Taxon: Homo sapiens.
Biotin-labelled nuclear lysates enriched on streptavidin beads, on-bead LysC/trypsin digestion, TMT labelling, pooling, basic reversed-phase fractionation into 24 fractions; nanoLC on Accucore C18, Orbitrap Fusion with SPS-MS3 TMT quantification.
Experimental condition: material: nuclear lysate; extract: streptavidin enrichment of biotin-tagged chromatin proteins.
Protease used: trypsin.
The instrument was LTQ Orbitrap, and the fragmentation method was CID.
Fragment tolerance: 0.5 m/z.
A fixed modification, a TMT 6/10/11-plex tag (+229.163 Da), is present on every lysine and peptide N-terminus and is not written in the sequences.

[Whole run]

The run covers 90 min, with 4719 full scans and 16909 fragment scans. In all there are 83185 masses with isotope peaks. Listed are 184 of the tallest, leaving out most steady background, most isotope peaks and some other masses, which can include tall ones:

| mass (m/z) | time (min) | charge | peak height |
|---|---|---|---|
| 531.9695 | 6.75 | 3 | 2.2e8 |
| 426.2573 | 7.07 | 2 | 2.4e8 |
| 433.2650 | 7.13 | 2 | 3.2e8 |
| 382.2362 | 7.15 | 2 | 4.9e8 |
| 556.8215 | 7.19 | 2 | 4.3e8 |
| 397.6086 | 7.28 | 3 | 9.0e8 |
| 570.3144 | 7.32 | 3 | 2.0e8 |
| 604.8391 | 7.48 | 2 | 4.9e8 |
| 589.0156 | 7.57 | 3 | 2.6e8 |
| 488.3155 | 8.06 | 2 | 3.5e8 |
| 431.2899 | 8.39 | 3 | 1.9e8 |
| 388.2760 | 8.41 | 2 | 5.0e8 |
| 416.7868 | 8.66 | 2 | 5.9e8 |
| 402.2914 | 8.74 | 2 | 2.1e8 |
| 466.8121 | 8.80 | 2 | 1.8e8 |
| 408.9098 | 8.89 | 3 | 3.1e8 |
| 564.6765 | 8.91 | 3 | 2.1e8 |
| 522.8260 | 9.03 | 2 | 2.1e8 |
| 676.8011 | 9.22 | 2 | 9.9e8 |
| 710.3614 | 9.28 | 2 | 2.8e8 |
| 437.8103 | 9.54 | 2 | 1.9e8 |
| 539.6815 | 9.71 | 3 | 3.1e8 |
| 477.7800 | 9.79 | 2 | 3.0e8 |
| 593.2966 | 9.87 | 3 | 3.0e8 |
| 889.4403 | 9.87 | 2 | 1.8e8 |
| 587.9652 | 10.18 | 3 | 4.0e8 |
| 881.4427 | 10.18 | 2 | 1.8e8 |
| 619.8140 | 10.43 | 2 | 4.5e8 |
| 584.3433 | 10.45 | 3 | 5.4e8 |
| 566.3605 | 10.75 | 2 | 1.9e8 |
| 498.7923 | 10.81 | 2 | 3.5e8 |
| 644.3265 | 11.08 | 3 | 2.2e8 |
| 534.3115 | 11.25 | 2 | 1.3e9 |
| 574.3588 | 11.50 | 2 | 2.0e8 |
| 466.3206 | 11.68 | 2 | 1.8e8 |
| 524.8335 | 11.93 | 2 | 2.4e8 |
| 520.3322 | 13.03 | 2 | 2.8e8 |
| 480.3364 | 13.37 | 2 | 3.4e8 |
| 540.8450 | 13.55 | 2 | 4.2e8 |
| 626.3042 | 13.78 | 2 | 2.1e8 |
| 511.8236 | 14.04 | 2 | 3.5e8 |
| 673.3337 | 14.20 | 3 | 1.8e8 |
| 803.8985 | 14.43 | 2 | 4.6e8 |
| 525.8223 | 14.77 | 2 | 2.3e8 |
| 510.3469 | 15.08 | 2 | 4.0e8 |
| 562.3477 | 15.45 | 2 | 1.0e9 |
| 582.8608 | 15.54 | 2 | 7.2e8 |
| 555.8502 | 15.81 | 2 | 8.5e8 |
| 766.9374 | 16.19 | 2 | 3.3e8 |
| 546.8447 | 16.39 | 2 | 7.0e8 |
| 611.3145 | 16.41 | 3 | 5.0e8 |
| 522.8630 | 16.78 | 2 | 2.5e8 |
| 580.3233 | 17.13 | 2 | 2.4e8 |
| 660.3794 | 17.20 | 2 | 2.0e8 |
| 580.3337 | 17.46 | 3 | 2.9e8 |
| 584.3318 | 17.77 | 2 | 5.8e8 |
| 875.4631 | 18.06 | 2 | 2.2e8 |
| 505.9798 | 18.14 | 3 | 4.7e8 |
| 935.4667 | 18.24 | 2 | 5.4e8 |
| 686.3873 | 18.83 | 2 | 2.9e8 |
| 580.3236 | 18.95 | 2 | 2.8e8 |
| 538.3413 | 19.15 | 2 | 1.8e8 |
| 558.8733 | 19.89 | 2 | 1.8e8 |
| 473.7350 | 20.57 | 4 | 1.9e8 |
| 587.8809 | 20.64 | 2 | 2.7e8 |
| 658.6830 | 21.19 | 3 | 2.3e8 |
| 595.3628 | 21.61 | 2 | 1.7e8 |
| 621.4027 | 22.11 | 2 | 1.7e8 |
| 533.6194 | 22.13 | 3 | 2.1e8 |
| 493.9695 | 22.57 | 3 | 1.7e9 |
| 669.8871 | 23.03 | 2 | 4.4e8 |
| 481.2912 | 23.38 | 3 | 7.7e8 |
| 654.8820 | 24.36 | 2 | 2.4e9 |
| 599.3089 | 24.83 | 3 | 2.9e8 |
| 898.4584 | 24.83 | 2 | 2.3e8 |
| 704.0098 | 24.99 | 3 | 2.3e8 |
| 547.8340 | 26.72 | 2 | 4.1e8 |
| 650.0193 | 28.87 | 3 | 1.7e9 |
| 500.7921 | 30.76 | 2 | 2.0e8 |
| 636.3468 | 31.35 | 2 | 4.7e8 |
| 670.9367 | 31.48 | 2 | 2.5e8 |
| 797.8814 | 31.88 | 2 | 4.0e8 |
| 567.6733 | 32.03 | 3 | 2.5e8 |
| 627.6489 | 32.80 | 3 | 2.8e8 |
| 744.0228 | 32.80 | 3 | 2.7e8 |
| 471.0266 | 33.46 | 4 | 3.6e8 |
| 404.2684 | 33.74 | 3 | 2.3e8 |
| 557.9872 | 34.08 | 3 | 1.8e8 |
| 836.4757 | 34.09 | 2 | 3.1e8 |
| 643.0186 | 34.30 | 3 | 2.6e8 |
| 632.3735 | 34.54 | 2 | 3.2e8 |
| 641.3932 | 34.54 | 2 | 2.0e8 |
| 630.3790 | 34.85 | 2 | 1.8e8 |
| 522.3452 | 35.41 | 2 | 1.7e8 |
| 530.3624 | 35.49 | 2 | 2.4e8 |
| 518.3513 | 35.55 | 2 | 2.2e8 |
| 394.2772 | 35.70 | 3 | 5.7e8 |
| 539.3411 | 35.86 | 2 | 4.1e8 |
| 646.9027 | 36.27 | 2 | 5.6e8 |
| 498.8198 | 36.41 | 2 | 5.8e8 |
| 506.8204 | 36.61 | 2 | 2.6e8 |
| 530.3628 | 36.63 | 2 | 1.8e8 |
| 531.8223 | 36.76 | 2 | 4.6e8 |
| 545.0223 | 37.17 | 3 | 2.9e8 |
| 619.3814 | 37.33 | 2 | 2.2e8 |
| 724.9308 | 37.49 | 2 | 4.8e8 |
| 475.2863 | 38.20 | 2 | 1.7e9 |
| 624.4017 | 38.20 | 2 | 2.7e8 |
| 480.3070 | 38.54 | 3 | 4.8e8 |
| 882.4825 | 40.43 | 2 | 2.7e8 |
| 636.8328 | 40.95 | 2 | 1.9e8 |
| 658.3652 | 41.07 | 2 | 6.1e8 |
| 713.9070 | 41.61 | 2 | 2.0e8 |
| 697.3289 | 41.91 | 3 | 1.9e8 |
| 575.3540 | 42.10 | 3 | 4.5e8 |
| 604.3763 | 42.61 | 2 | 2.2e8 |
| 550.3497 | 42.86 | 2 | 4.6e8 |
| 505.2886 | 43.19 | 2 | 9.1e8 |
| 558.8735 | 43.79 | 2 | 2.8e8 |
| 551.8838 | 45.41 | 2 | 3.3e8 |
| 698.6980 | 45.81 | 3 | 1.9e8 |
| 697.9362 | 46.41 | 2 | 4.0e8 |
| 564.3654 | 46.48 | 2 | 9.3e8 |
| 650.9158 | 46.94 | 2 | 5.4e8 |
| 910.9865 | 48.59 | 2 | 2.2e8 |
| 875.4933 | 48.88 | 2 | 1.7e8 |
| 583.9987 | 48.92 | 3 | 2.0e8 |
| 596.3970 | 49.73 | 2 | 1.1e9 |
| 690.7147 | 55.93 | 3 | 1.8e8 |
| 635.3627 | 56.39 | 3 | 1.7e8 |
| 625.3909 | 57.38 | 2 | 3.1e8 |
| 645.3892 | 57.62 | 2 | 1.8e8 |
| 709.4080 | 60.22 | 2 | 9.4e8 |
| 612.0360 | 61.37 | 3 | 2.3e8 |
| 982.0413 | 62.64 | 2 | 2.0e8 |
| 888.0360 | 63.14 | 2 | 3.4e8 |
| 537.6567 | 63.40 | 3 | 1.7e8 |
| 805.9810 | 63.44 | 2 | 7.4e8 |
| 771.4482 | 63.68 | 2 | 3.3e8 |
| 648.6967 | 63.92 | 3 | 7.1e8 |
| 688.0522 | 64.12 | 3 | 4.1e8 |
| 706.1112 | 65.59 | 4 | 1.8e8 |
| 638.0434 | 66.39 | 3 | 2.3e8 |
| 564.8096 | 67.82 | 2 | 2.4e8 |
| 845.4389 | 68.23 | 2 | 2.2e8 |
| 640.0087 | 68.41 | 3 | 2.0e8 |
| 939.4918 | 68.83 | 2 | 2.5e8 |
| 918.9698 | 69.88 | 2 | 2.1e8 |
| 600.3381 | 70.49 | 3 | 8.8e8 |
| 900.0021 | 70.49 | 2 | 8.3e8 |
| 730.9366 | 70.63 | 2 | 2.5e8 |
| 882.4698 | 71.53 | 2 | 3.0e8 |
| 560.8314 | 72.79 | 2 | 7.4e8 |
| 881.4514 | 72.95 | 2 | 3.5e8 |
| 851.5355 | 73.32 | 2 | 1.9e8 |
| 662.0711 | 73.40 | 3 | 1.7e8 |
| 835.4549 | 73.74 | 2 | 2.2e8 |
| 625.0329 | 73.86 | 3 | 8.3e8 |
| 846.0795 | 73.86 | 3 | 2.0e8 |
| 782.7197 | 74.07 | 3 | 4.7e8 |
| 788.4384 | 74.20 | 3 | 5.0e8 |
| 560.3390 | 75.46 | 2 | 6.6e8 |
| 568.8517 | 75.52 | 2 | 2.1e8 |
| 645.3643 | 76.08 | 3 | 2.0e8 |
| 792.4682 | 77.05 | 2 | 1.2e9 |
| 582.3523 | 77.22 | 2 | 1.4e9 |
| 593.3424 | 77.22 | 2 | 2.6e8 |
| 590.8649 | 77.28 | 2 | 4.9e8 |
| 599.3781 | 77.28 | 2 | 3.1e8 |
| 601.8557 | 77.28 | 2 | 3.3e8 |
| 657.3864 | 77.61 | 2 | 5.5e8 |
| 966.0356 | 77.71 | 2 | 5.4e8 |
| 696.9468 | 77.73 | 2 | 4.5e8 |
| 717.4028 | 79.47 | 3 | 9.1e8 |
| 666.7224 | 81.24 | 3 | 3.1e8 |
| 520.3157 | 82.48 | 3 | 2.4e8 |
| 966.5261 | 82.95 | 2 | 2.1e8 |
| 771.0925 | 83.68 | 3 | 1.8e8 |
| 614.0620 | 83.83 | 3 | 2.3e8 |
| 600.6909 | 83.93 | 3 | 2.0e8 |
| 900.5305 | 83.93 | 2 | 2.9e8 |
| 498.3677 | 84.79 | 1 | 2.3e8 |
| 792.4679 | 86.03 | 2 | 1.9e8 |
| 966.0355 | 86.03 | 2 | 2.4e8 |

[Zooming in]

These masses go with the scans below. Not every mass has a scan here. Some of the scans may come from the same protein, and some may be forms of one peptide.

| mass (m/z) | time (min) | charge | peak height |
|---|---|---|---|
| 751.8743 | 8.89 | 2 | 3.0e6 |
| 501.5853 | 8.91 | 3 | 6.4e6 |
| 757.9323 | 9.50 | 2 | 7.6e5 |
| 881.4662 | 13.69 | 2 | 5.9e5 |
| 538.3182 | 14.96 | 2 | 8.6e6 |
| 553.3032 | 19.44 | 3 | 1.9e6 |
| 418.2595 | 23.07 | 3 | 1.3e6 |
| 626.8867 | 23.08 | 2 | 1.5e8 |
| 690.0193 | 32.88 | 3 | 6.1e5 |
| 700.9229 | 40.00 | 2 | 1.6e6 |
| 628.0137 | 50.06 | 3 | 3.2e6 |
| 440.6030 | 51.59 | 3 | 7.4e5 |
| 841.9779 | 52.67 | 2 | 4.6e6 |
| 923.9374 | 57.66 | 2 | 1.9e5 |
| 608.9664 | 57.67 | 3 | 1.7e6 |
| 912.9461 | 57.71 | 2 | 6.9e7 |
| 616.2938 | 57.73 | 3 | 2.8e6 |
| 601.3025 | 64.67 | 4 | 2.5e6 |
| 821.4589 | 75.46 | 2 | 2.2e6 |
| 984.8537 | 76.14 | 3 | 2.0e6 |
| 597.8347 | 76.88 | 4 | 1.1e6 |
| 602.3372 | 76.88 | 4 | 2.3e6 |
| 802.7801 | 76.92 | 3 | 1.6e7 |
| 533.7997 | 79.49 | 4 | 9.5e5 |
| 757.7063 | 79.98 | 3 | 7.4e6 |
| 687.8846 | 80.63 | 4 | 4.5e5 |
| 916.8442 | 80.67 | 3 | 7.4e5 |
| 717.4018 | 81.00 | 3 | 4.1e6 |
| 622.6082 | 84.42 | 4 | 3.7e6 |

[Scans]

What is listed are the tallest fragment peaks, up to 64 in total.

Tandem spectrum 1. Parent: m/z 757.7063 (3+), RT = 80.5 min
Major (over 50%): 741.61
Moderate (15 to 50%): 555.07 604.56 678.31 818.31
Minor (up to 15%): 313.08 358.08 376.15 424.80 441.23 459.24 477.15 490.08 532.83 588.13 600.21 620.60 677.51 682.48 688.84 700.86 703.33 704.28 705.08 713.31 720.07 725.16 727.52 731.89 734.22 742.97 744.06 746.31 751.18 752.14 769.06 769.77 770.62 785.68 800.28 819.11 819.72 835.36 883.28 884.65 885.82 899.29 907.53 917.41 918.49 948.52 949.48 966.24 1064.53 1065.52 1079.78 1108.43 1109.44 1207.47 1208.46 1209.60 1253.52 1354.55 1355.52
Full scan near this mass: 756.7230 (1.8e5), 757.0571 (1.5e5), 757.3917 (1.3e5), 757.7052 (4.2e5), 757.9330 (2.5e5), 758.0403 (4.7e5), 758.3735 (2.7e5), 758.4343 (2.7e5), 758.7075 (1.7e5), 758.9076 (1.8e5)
Rank 1: FMQDPMEVFVDDET(-18.01)K
Certainty: 55%
Not ruled out: FMQDPMEVFVDDE(-18.01)TK [20%]; FMQDPMEVFVDD(-18.01)ETK [10%]; something else [15%]
The doubt is over which residue is modified.
Ions assigned for the first candidate:
376.15: y1
459.24: y2
703.33: y4
818.31: y5
917.41: y6
1064.53: y7
532.83: y7²⁺
1108.43: b7
555.07: b7²⁺
1207.47: b8
604.56: b8²⁺
1354.55: b9
678.31: b9²⁺
727.52: b10²⁺
441.23: y2-H2O
800.28: y5-H2O
734.22: b4-NH3
704.28: y4 iso1
918.49: y6 iso1
1065.52: y7 iso1
1208.46: b8 iso1

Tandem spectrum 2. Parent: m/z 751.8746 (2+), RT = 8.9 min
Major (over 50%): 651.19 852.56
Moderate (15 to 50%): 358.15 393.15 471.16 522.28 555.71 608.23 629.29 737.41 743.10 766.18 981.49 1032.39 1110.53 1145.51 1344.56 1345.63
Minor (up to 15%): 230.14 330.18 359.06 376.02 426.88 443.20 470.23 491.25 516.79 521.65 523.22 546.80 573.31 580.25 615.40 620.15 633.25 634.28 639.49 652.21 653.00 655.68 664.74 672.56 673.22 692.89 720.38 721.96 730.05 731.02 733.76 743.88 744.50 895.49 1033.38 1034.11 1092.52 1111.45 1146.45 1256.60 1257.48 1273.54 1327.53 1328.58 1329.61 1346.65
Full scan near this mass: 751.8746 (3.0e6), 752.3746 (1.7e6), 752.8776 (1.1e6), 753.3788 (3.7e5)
Rank 1: QLHEDEEFAR
Certainty: 99%
Not ruled out: none
Ions assigned:
393.15: y3
522.28: y4
651.19: y5
766.18: y6
895.49: y7
1032.39: y8
516.79: y8²⁺
1145.51: y9
573.31: y9²⁺
358.15: b1
471.16: b2
608.23: b3
737.41: b4
852.56: b5
426.88: b5²⁺
981.49: b6
491.25: b6²⁺
1110.53: b7
555.71: b7²⁺
1257.48: b8
629.29: b8²⁺
1328.58: b9
664.74: b9²⁺
633.25: y5-H2O
720.38: b4-NH3
1092.52: b7-H2O
330.18: a1
443.20: a2
580.25: a3
743.10: precursor-H2O²⁺
359.06: b1 iso1
523.22: y4 iso1
652.21: y5 iso1
1033.38: y8 iso1
1111.45: b7 iso1
1146.45: y9 iso1
1329.61: b9 iso1

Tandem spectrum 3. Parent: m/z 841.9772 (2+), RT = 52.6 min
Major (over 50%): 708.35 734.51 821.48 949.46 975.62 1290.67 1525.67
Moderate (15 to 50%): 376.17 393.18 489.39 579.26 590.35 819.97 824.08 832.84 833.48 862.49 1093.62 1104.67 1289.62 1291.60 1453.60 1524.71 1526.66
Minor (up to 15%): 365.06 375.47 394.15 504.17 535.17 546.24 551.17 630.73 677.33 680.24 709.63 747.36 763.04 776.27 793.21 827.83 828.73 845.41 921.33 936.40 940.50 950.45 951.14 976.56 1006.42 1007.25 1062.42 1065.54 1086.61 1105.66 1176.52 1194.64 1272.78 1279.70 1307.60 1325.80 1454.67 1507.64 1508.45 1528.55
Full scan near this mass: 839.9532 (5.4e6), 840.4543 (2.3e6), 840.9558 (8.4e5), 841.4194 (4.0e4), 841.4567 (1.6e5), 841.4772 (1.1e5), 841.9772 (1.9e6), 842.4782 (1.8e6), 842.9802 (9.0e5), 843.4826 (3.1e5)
Rank 1: YWELQGSTLK
Certainty: 99%
Not ruled out: none
Ions assigned:
376.17: y1
489.39: y2
590.35: y3
677.33: y4
734.51: y5
862.49: y6
975.62: y7
1104.67: y8
1290.67: y9
393.18: b1
579.26: b2
708.35: b3
821.48: b4
949.46: b5
1006.42: b6
1093.62: b7
1194.64: b8
1307.60: b9
845.41: y6-NH3
1086.61: y8-H2O
1272.78: y9-H2O
1176.52: b8-H2O
1289.62: b9-H2O
551.17: a2
680.24: a3
1065.54: a7
1279.70: a9
832.84: precursor-H2O²⁺
394.15: b1 iso1
950.45: b5 iso1
976.56: y7 iso1
1007.25: b6 iso1
1105.66: y8 iso1
1291.60: y9 iso1

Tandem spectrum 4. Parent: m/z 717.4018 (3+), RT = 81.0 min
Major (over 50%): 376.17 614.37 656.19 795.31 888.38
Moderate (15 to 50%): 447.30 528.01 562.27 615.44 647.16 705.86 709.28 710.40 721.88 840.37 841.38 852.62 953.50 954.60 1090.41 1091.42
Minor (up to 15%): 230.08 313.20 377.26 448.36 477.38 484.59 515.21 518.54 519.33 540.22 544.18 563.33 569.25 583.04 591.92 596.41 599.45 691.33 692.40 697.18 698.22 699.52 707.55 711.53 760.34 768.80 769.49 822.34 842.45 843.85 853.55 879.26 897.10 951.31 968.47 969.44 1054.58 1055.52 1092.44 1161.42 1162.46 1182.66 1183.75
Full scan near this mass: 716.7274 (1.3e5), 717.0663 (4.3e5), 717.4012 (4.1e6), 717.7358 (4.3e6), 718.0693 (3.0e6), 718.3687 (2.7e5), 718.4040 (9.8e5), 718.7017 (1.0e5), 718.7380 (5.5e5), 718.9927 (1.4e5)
Rank 1: ALTVPELTQQMFDAK
Certainty: 99%
Not ruled out: none
Ions assigned:
376.17: y1
447.30: y2
562.27: y3
709.28: y4
840.37: y5
968.47: y6
484.59: y6²⁺
599.45: y8²⁺
768.80: y11²⁺
515.21: b3
614.37: b4
953.50: b7
477.38: b7²⁺
1054.58: b8
528.01: b8²⁺
1182.66: b9
591.92: b9²⁺
721.88: b11²⁺
795.31: b12²⁺
852.62: b13²⁺
888.38: b14²⁺
544.18: y3-H2O
691.33: y4-H2O
951.31: y6-NH3
596.41: b4-H2O
583.04: b9-H2O²⁺
656.19: y9²⁺ or b10²⁺
377.26: y1 iso1
448.36: y2 iso1
563.33: y3 iso1
615.44: b4 iso1
710.40: y4 iso1
841.38: y5 iso1
954.60: b7 iso1
969.44: y6 iso1
1055.52: b8 iso1

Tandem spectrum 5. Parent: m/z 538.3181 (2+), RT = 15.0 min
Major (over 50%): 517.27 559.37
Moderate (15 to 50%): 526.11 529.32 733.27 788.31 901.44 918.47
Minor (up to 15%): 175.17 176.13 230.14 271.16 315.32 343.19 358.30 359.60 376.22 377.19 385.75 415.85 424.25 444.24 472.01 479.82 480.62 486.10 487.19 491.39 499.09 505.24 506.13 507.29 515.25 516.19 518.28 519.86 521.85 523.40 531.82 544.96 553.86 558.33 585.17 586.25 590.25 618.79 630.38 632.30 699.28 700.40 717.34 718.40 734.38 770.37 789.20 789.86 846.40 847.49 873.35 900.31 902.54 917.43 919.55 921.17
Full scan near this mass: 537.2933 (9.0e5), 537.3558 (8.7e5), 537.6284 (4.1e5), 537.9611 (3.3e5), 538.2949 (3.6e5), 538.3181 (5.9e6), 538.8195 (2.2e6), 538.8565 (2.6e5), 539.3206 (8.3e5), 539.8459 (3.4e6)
Rank 1: ITDASALR
Certainty: 99%
Not ruled out: none
Ions assigned:
175.17: y1
517.27: y5
632.30: y6
733.27: y7
343.19: b1
444.24: b2
559.37: b3
630.38: b4
717.34: b5
788.31: b6
901.44: b7
271.16: y2-NH3
699.28: b5-H2O
770.37: b6-H2O
315.32: a1
529.32: precursor-H2O²⁺
518.28: y5 iso1
700.40: b5-H2O iso1
718.40: b5 iso1
734.38: y7 iso1
789.20: b6 iso1
902.54: b7 iso1

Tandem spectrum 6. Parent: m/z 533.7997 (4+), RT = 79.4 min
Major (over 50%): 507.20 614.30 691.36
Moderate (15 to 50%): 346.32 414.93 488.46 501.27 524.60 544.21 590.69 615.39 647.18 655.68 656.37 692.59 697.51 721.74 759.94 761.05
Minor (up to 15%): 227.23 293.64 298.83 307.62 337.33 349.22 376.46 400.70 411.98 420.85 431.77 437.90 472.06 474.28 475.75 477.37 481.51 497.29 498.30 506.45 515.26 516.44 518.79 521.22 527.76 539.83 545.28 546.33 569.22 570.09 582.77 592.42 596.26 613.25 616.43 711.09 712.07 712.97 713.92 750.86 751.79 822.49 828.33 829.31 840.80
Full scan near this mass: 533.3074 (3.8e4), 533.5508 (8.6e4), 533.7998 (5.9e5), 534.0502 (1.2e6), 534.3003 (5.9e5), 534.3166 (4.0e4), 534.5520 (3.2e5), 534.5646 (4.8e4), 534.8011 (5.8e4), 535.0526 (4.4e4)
Rank 1: unassigned

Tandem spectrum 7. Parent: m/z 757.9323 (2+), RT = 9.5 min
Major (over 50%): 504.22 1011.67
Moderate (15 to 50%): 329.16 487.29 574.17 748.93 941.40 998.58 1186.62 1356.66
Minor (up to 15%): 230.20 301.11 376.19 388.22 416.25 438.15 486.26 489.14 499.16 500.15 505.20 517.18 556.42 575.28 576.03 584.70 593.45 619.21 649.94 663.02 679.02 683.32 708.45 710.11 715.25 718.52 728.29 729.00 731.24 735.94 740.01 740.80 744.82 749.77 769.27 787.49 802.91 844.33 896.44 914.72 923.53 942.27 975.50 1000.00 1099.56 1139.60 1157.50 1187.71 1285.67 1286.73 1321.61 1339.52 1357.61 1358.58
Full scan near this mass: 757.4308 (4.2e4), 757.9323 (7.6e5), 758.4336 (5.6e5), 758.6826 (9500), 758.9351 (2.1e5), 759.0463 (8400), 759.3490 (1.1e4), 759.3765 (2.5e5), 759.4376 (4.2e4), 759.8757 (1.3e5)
Rank 1: VSTGPGPADQK
Certainty: 99%
Not ruled out: none
Ions assigned:
376.19: y1
504.22: y2
619.21: y3
787.49: y5
844.33: y6
941.40: y7
998.58: y8
1099.56: y9
1186.62: y10
329.16: b1
416.25: b2
517.18: b3
574.17: b4
728.29: b6
896.44: b8
1011.67: b9
1139.60: b10
486.26: y2-H2O
487.29: y2-NH3
769.27: y5-H2O
923.53: y7-H2O
499.16: b3-H2O
556.42: b4-H2O
301.11: a1
388.22: a2
489.14: a3
748.93: precursor-H2O²⁺
505.20: y2 iso1
575.28: b4 iso1
942.27: y7 iso1
1187.71: y10 iso1

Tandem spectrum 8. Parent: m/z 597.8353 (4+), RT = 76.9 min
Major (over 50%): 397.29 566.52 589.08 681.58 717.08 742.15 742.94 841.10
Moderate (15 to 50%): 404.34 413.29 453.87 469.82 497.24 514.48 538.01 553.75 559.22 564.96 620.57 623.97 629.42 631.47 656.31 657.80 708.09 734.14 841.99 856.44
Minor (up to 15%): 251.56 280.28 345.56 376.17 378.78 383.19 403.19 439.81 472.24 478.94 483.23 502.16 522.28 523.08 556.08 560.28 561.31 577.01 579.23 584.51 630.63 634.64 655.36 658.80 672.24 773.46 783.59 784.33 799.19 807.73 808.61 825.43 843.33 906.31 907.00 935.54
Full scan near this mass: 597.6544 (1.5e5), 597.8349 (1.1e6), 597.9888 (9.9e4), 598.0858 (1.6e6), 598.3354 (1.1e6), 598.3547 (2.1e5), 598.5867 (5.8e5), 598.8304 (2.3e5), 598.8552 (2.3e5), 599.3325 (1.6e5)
Rank 1: IVNVTSLATEGGLVDMGGS(-18.01)K
Certainty: 75%
Not ruled out: IVNVTSLATEGGLVD(-18.01)MGGSK [15%]; something else [10%]
The doubt is over which residue is modified.
Ions assigned for the first candidate:
376.17: y1
502.16: y3
559.22: y4
280.28: y4²⁺
538.01: y9²⁺
566.52: y10²⁺
681.58: y12²⁺
717.08: y13²⁺
773.46: y14²⁺
655.36: b4
843.33: b6
629.42: b10²⁺
657.80: b11²⁺
742.94: b13²⁺
825.43: b6-H2O
620.57: b10-H2O²⁺
734.14: b13-H2O²⁺
783.59: b14-H2O²⁺
841.10: b15-H2O²⁺
560.28: y4 iso1

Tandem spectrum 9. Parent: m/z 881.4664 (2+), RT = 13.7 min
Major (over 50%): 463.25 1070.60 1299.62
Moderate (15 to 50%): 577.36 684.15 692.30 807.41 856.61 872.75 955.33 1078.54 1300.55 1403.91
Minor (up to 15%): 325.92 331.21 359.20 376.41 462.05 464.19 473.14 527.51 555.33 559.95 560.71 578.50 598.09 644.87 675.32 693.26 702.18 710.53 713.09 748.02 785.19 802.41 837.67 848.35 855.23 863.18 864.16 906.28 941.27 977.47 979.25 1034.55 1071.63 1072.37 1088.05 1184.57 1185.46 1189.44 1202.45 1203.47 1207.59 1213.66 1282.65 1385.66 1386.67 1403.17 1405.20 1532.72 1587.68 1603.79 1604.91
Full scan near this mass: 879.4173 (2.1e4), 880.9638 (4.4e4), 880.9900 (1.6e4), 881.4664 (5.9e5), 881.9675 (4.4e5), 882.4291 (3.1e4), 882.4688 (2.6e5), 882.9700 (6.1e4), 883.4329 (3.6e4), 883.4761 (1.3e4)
Rank 1: EPVETAVDNN(+0.98)SK
Certainty: 90%
Not ruled out: EPVETAVDN(+0.98)NSK [5%]
The doubt is over which residue is modified.
Ions assigned for the first candidate:
376.41: y1
463.25: y2
692.30: y4
807.41: y5
977.47: y7
1078.54: y8
1207.59: y9
1403.91: y11
359.20: b1
555.33: b3
684.15: b4
785.19: b5
856.61: b6
955.33: b7
1070.60: b8
1184.57: b9
1299.62: b10
675.32: y4-NH3
1189.44: y9-H2O
1385.66: y11-H2O
1282.65: b10-NH3
331.21: a1
527.51: a3
872.75: precursor-H2O²⁺
464.19: y2 iso1
693.26: y4 iso1
1071.63: b8 iso1
1300.55: b10 iso1

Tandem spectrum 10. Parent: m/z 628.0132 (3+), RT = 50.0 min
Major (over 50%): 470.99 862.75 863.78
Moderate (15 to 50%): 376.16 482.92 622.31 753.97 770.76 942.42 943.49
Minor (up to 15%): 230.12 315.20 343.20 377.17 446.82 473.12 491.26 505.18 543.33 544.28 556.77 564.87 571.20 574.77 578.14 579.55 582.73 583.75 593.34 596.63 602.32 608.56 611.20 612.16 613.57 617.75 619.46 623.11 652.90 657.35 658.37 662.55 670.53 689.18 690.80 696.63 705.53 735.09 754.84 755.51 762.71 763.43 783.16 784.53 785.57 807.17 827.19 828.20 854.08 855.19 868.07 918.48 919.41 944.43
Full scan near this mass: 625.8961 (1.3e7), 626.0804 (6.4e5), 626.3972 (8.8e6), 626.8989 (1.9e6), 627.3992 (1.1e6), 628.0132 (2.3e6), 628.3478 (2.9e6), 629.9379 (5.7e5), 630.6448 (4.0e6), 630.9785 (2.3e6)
Rank 1: IAENLGDVQISDK plus a sodium ion in place of a proton (+21.982 Da), site not determined
Certainty: 90%
Not ruled out: none
Ions assigned:
376.16: y1
491.26: y2
578.14: y3
918.48: y6
556.77: y8²⁺
670.53: y10²⁺
770.76: y12²⁺
343.20: b1
543.33: b3
657.35: b4
827.19: b6
482.92: b7²⁺
596.63: b9²⁺
753.97: b12²⁺
315.20: a1
622.31: precursor-H2O³⁺
377.17: y1 iso1
544.28: b3 iso1
828.20: b6 iso1
919.41: y6 iso1

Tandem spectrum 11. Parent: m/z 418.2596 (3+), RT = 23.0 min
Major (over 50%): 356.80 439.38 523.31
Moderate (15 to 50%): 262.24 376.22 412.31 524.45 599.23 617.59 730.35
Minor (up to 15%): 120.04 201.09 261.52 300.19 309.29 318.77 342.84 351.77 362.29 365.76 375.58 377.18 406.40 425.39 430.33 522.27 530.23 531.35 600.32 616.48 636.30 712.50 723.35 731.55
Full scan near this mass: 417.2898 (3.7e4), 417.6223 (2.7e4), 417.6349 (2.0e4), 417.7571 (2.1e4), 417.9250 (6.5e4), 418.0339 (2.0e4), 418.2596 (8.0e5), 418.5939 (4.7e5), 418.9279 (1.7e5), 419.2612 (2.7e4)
Rank 1: QTASIFK
Certainty: 98%
Not ruled out: none
Ions assigned:
376.22: y1
523.31: y2
262.24: y2²⁺
636.30: y3
318.77: y3²⁺
723.35: y4
362.29: y4²⁺
530.23: b3
309.29: b4²⁺
730.35: b5
365.76: b5²⁺
439.38: b6²⁺
599.23: b4-H2O
300.19: b4-H2O²⁺
356.80: b5-H2O²⁺
430.33: b6-H2O²⁺
412.31: precursor-H2O³⁺
120.04: F immonium
377.18: y1 iso1
524.45: y2 iso1
531.35: b3 iso1
600.32: b4-H2O iso1
731.55: b5 iso1

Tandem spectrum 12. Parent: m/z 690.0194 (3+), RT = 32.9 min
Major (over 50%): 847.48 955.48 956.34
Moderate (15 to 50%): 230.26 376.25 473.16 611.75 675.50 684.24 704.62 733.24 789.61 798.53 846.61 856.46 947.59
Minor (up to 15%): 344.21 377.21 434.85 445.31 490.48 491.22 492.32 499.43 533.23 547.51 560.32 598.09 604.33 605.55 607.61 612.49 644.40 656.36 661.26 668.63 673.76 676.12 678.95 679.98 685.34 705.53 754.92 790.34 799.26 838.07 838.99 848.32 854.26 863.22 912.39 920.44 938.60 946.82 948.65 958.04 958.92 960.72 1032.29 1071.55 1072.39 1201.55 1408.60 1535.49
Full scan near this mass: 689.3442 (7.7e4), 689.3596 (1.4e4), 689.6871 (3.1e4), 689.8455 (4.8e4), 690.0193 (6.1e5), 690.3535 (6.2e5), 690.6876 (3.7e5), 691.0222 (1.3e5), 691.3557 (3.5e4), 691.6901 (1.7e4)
Rank 1: NESTPPSEELELDK and a sodium ion in place of a proton (+21.982 Da), position not fixed by the fragments
Certainty: 90%
Not ruled out: none
Ions assigned:
376.25: y1
491.22: y2
604.33: y3
499.43: y6²⁺
704.62: y10²⁺
754.92: y11²⁺
798.53: y12²⁺
863.22: y13²⁺
344.21: b1
473.16: b2
560.32: b3
661.26: b4
1071.55: b8
611.75: b9²⁺
668.63: b10²⁺
838.07: b13-H2O²⁺
445.31: a2
733.24: y4 or b11²⁺
789.61: b12²⁺ or y12-H2O²⁺
846.61: y5 or b13²⁺
684.24: precursor-H2O³⁺
377.21: y1 iso1
1072.39: b8 iso1

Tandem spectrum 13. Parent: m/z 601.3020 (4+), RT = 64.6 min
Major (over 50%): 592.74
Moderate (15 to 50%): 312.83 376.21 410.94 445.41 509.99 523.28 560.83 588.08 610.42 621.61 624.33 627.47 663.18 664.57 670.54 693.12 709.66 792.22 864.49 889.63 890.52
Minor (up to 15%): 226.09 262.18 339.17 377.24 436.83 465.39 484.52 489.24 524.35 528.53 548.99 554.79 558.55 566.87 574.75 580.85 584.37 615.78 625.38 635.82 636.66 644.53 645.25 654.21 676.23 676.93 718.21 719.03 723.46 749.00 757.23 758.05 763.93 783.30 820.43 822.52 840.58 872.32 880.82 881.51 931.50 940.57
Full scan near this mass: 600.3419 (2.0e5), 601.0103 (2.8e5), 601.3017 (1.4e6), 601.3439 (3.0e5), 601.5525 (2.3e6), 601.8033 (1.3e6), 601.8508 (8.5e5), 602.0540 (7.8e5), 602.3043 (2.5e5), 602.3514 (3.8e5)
Rank 1: GFDNPEENSSEFPVTFK
Certainty: 99%
Not ruled out: none
Ions assigned:
376.21: y1
523.28: y2
262.18: y2²⁺
624.33: y3
312.83: y3²⁺
723.46: y4
820.43: y5
410.94: y5²⁺
592.74: y8²⁺
635.82: y9²⁺
693.12: y10²⁺
757.23: y11²⁺
663.18: b4
566.87: b8²⁺
610.42: b9²⁺
718.21: b11²⁺
940.57: b15²⁺
872.32: b6-NH3
880.82: b14-H2O²⁺
377.24: y1 iso1
524.35: y2 iso1
625.38: y3 iso1

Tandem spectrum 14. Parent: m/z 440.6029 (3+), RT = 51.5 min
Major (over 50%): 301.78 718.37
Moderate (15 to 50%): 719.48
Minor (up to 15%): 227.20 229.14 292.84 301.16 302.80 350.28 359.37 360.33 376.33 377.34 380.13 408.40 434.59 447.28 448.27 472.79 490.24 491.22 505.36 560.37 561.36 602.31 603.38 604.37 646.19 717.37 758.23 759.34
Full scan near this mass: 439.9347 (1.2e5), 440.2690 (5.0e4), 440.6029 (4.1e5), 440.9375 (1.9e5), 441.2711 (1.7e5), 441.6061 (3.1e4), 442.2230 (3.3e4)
Rank 1: IFLDPEK
Certainty: 99%
Not ruled out: none
Ions assigned:
376.33: y1
505.36: y2
602.31: y3
301.78: y3²⁺
717.37: y4
359.37: y4²⁺
490.24: b2
718.37: b4
408.40: b5²⁺
472.79: b6²⁺
434.59: precursor-H2O³⁺
377.34: y1 iso1
491.22: b2 iso1
719.48: b4 iso1

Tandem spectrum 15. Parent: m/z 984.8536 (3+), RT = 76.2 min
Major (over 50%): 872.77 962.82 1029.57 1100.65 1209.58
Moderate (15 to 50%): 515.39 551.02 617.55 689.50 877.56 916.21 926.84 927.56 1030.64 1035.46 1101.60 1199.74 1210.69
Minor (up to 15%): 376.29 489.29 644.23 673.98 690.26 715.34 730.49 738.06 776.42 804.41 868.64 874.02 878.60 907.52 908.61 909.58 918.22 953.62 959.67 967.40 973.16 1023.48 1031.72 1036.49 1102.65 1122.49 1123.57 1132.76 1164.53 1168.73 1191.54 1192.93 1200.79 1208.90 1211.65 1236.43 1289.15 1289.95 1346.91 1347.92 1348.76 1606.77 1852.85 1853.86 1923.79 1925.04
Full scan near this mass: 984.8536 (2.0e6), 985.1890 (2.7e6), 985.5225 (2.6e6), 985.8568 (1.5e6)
Rank 1: FQALSMQSSPN(+0.98)GQFVAPSDIQLK
Certainty: 90%
Not ruled out: none
Ions assigned:
376.29: y1
489.29: y2
617.55: y3
730.49: y4
1029.57: y7
515.39: y7²⁺
1100.65: y8
551.02: y8²⁺
1199.74: y9
1346.91: y10
673.98: y10²⁺
738.06: y11²⁺
872.77: y14²⁺
916.21: y15²⁺
959.67: y16²⁺
1023.48: y17²⁺
1132.76: y19²⁺
689.50: b4
776.42: b5
907.52: b6
1035.46: b7
1122.49: b8
1209.58: b9
1606.77: b13
877.56: b14²⁺
1852.85: b15
926.84: b15²⁺
1923.79: b16
962.82: b16²⁺
1168.73: b20²⁺
1191.54: b9-H2O
868.64: b14-H2O²⁺
918.22: b15-H2O²⁺
953.62: b16-H2O²⁺
1289.15: b22²⁺ or y22²⁺
908.61: b6 iso1
1030.64: y7 iso1
1036.49: b7 iso1
1101.60: y8 iso1
1123.57: b8 iso1
1200.79: y9 iso1
1210.69: b9 iso1
1347.92: y10 iso1
1853.86: b15 iso1

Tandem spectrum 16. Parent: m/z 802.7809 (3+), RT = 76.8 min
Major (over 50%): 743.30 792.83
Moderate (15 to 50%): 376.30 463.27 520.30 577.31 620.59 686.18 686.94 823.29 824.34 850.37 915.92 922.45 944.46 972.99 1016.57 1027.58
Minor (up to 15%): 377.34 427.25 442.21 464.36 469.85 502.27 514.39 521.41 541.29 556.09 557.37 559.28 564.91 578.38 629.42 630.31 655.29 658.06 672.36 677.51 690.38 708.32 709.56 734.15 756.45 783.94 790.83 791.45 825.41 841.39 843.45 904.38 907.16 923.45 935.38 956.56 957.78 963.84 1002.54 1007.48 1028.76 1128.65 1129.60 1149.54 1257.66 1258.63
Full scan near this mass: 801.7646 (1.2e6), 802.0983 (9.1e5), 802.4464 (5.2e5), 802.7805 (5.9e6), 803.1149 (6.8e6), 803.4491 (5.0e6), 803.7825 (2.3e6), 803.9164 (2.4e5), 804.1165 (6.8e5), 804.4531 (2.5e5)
Rank 1: IVNVTSLATEGGLVDMGGSK
Certainty: 99%
Not ruled out: none
Ions assigned:
376.30: y1
463.27: y2
520.30: y3
577.31: y4
708.32: y5
823.29: y6
922.45: y7
1149.54: y10
442.21: b2
655.29: b4
756.45: b5
843.45: b6
956.56: b7
1027.58: b8
1128.65: b9
1257.66: b10
629.42: b10²⁺
658.06: b11²⁺
686.18: b12²⁺
743.30: b13²⁺
792.83: b14²⁺
850.37: b15²⁺
915.92: b16²⁺
944.46: b17²⁺
972.99: b18²⁺
502.27: y3-H2O
559.28: y4-H2O
904.38: y7-H2O
620.59: b10-H2O²⁺
377.34: y1 iso1
464.36: y2 iso1
521.41: y3 iso1
578.38: y4 iso1
824.34: y6 iso1
923.45: y7 iso1
1028.76: b8 iso1
1129.60: b9 iso1
1258.63: b10 iso1

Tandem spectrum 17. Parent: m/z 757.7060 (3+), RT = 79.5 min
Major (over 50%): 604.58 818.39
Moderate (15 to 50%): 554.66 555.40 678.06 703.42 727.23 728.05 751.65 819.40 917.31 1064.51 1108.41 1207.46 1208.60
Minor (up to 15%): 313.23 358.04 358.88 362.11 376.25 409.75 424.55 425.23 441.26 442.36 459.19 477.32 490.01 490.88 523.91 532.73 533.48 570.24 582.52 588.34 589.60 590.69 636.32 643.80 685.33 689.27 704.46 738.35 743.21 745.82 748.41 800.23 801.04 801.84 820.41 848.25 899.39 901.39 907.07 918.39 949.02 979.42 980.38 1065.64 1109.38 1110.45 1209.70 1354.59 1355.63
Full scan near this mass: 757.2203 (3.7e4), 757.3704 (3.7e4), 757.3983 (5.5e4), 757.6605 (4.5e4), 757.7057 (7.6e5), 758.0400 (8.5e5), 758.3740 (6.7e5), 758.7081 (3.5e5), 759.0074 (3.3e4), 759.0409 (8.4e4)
Rank 1: FMQDPMEVFVDDET(-18.01)K
Certainty: 80%
Not ruled out: FMQDPMEVFVDDE(-18.01)TK [10%]
The doubt is over which residue is modified.
Ions assigned for the first candidate:
376.25: y1
588.34: y3
703.42: y4
818.39: y5
409.75: y5²⁺
917.31: y6
1064.51: y7
532.73: y7²⁺
582.52: y8²⁺
636.32: b3
848.25: b5
979.42: b6
1108.41: b7
554.66: b7²⁺
1207.46: b8
604.58: b8²⁺
1354.59: b9
678.06: b9²⁺
727.23: b10²⁺
907.07: b13²⁺
441.26: y2-H2O
570.24: y3-H2O
685.33: y4-H2O
800.23: y5-H2O
899.39: y6-H2O
704.46: y4 iso1
801.04: y5-H2O iso1
819.40: y5 iso1
918.39: y6 iso1
1065.64: y7 iso1
1109.38: b7 iso1
1208.60: b8 iso1

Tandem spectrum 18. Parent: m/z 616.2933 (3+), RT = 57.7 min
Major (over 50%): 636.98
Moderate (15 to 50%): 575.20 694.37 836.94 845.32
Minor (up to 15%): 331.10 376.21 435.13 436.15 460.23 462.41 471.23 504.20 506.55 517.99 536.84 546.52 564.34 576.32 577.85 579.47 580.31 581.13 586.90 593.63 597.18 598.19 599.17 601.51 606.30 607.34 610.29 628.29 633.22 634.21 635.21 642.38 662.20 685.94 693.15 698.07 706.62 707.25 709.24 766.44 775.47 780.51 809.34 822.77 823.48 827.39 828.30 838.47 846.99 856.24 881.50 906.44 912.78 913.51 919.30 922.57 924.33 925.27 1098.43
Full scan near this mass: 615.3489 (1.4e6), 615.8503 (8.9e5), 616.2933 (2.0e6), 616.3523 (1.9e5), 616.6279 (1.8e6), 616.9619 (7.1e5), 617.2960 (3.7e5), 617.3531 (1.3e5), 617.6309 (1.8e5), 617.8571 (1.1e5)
Rank 1: TEDSLMPEEEFLR + a sodium ion in place of a proton (+21.982 Da) (site open)
Certainty: 90%
Not ruled out: none
Ions assigned:
435.13: y3
564.34: y4
471.23: y7²⁺
636.98: y10²⁺
694.37: y11²⁺
460.23: b2
575.20: b3
662.20: b4
775.47: b5
906.44: b6
577.85: b8²⁺
642.38: b9²⁺
706.62: b10²⁺
780.51: b11²⁺
836.94: b12²⁺
436.15: y3 iso1
576.32: b3 iso1

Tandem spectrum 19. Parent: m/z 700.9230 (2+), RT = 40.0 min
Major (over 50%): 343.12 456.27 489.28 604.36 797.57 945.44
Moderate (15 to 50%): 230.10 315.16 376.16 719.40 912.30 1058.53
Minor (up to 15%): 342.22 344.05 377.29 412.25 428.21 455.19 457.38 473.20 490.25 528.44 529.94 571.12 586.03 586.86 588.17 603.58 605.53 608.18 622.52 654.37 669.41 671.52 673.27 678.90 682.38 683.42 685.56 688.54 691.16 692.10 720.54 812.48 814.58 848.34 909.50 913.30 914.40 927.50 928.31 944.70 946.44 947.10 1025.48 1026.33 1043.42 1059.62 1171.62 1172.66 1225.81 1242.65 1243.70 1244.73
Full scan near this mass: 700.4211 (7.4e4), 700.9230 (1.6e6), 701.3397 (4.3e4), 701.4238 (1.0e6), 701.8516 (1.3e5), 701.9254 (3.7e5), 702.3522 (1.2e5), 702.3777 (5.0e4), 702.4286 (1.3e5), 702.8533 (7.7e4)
Rank 1: LLDPEDLK
Certainty: 80%
Not ruled out: IIDPEDLK [15%]
The sequence fits with Ile and with Leu.
Ions assigned for the first candidate:
376.16: y1
489.28: y2
604.36: y3
945.44: y6
473.20: y6²⁺
1058.53: y7
529.94: y7²⁺
343.12: b1
456.27: b2
797.57: b5
912.30: b6
1025.48: b7
927.50: y6-H2O
315.16: a1
428.21: a2
692.10: precursor-H2O²⁺
377.29: y1 iso1
457.38: b2 iso1
490.25: y2 iso1
605.53: y3 iso1
913.30: b6 iso1
928.31: y6-H2O iso1
946.44: y6 iso1
1059.62: y7 iso1

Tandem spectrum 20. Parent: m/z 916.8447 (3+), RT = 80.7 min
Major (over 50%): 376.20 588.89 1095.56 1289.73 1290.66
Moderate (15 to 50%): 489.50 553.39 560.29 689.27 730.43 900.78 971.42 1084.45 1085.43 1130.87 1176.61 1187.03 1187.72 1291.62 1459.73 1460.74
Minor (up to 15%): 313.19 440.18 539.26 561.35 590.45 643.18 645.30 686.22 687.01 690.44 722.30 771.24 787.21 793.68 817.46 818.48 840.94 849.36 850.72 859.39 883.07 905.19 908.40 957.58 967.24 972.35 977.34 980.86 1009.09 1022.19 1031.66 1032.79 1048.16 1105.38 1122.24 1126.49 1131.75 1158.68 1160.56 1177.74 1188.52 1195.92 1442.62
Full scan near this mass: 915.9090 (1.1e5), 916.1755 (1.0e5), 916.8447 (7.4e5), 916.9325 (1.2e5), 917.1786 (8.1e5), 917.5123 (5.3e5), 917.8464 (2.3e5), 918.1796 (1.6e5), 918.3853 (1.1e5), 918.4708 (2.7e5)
Rank 1: PIVFYQQALPDSELTQEALK
Certainty: 99%
Not ruled out: none
Ions assigned:
376.20: y1
560.29: y3
689.27: y4
817.46: y5
1031.66: y7
1160.56: y8
1459.73: y11
730.43: y11²⁺
787.21: y12²⁺
440.18: b2
539.26: b3
849.36: b5
553.39: b7²⁺
1176.61: b8
588.89: b8²⁺
1289.73: b9
645.30: b9²⁺
859.39: b13²⁺
1095.56: b17²⁺
1130.87: b18²⁺
1187.03: b19²⁺
1158.68: b8-H2O
957.58: b15-H2O²⁺
489.50: y2 or b6²⁺
561.35: y3 iso1
690.44: y4 iso1
1177.74: b8 iso1
1290.66: b9 iso1
1460.74: y11 iso1

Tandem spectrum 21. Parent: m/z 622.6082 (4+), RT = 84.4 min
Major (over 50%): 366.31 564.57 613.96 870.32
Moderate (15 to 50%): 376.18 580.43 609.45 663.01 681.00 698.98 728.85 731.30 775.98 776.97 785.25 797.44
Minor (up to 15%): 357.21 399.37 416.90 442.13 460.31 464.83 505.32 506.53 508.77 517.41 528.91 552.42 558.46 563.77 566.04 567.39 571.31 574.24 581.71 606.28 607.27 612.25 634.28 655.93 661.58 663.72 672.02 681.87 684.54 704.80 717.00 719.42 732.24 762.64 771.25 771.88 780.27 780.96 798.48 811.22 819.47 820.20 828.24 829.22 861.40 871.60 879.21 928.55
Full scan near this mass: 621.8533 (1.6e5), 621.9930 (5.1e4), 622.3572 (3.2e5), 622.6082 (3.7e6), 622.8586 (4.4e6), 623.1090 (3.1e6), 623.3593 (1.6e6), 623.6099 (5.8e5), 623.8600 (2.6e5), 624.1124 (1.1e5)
Rank 1: EVLLLMQALNTLSTPEEK
Certainty: 99%
Not ruled out: none
Ions assigned:
376.18: y1
505.32: y2
634.28: y3
731.30: y4
366.31: y4²⁺
416.90: y5²⁺
681.00: y10²⁺
571.31: b3
797.44: b5
399.37: b5²⁺
928.55: b6
464.83: b6²⁺
728.85: b11²⁺
785.25: b12²⁺
879.21: b14²⁺
775.98: b12-H2O²⁺
732.24: y4 iso1
798.48: b5 iso1

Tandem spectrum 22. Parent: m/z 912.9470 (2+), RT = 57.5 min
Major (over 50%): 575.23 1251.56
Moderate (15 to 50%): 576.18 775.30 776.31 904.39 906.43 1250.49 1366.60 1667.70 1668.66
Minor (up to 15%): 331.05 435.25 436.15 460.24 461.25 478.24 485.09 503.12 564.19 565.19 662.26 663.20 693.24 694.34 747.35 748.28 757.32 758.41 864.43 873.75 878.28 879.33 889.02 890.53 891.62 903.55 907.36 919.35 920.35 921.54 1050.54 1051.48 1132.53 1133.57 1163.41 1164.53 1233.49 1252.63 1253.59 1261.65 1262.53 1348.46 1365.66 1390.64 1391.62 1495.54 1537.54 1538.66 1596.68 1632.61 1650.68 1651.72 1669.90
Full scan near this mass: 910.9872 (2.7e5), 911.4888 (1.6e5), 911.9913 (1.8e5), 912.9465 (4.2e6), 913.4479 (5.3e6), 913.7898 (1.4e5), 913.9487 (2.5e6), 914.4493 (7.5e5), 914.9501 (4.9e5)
Compared with scan 18, the neutral mass is about 21.98 Da lighter. Shared peaks include scan 18's b2, b3, b4, b5, b6, y3 and y4.
Rank 1: TEDSLMPEEEFLR
Certainty: 99%
Not ruled out: none
Ions assigned:
435.25: y3
564.19: y4
693.24: y5
919.35: y7
1050.54: y8
1163.41: y9
1250.49: y10
1365.66: y11
331.05: b1
460.24: b2
575.23: b3
662.26: b4
775.30: b5
906.43: b6
1132.53: b8
1261.65: b9
1390.64: b10
1537.54: b11
1650.68: b12
757.32: b5-H2O
747.35: a5
576.18: b3 iso1
663.20: b4 iso1
907.36: b6 iso1
1133.57: b8 iso1

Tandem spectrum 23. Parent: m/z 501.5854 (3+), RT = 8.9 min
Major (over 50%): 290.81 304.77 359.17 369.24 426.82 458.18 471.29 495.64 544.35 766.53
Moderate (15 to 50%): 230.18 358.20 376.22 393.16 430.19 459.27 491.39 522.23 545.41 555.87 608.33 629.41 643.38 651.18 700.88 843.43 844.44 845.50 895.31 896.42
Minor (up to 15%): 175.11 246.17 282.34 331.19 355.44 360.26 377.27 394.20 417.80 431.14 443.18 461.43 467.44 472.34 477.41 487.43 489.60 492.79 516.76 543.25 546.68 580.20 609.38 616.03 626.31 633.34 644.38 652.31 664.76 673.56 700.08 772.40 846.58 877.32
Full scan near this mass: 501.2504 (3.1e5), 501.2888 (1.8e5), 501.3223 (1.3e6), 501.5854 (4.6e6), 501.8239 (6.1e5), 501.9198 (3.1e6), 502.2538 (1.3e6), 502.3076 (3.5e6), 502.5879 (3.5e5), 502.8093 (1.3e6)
The same neutral mass as scan 2, in a different charge state and at about the same time. The peaks in common include that scan's b7²⁺, b8²⁺, b9²⁺, y3, y4, y5, y7 and y8²⁺.
Rank 1: QLHEDEEFAR
Certainty: 99%
Not ruled out: none
Ions assigned:
175.11: y1
246.17: y2
393.16: y3
522.23: y4
651.18: y5
895.31: y7
516.76: y8²⁺
358.20: b1
471.29: b2
608.33: b3
304.77: b3²⁺
369.24: b4²⁺
426.82: b5²⁺
491.39: b6²⁺
555.87: b7²⁺
629.41: b8²⁺
664.76: b9²⁺
633.34: y5-H2O
877.32: y7-H2O
417.80: b5-H2O²⁺
546.68: b7-H2O²⁺
495.64: precursor-H2O³⁺
394.20: y3 iso1
472.34: b2 iso1
609.38: b3 iso1
652.31: y5 iso1
896.42: y7 iso1

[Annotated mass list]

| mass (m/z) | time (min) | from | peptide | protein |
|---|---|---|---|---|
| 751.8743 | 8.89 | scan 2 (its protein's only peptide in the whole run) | QLHEDEEFAR | RFC1 (rests on one peptide) |
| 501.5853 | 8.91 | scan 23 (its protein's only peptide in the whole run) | QLHEDEEFAR | RFC1 (rests on one peptide) |
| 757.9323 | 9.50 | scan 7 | VSTGPGPADQK | ALMS1 |
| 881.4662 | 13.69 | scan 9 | EPVETAVDNN(+0.98)SK (site uncertain) | CIAPIN1 |
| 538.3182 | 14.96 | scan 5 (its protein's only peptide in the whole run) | ITDASALR | XPO6 (rests on one peptide) |
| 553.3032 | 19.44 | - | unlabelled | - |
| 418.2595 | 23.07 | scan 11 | QTASIFK | MBD2 (or a close relative) |
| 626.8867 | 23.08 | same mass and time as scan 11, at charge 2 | QTASIFK | MBD2 (or a close relative) |
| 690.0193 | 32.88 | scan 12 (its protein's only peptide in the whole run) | NESTPPSEELELDK with a sodium ion in place of a proton (+21.982 Da) (unlocalised) | TRMT10C (rests on one peptide) |
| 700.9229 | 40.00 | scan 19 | LLDPEDLK (I or L uncertain) | CIAPIN1 (or a close relative) |
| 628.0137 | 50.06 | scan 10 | IAENLGDVQISDK plus a sodium ion in place of a proton (+21.982 Da), site not determined | CLPB |
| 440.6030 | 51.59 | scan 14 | IFLDPEK | PLOD1 |
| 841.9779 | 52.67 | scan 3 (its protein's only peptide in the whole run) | YWELQGSTLK | KDM5B (rests on one peptide) |
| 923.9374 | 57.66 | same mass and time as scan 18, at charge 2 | TEDSLMPEEEFLR with a sodium ion in place of a proton (+21.982 Da) (unlocalised) | SF3A1 |
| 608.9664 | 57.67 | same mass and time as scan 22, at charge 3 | TEDSLMPEEEFLR | SF3A1 |
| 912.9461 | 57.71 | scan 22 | TEDSLMPEEEFLR | SF3A1 |
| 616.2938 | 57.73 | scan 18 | TEDSLMPEEEFLR and a sodium ion in place of a proton (+21.982 Da), position not fixed by the fragments | SF3A1 |
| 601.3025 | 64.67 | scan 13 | GFDNPEENSSEFPVTFK | MGA |
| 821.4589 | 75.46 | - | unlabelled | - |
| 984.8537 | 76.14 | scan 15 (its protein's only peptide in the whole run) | FQALSMQSSPN(+0.98)GQFVAPSDIQLK | ZMYM2 (rests on one peptide) |
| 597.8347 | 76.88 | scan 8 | IVNVTSLATEGGLVDMGGS(-18.01)K (site uncertain) | MGA |
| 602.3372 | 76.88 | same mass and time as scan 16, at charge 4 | IVNVTSLATEGGLVDMGGSK | MGA |
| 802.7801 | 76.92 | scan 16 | IVNVTSLATEGGLVDMGGSK | MGA |
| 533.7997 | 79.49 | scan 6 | unlabelled | - |
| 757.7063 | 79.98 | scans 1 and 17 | FMQDPMEVFVDDET(-18.01)K (site uncertain) | DDX39A |
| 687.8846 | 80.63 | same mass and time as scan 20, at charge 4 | PIVFYQQALPDSELTQEALK | ALMS1 |
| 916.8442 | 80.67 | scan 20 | PIVFYQQALPDSELTQEALK | ALMS1 |
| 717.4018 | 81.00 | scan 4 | ALTVPELTQQMFDAK | TUBB4B (or a close relative) |
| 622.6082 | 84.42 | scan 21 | EVLLLMQALNTLSTPEEK | TXLNG (or a close relative) |

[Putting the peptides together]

- Scans 7 and 20: 2 peptides of Centrosome-associated protein ALMS1 (ALMS1, Q8TCU4). These scans cover residues 1029-1039 and 1718-1737 of its 4168 residues.
- Scans 8, 13 and 16: 2 peptides of MAX gene-associated protein (MGA, Q8IWI9). These scans cover residues 2119-2135 and 2651-2670 of its 3065 residues.
- Scans 9 and 19: 2 peptides of Anamorsin (CIAPIN1, Q6FI81). These scans cover residues 97-108 and 218-225 of its 312 residues. 1 of the peptides could also come from a close relative.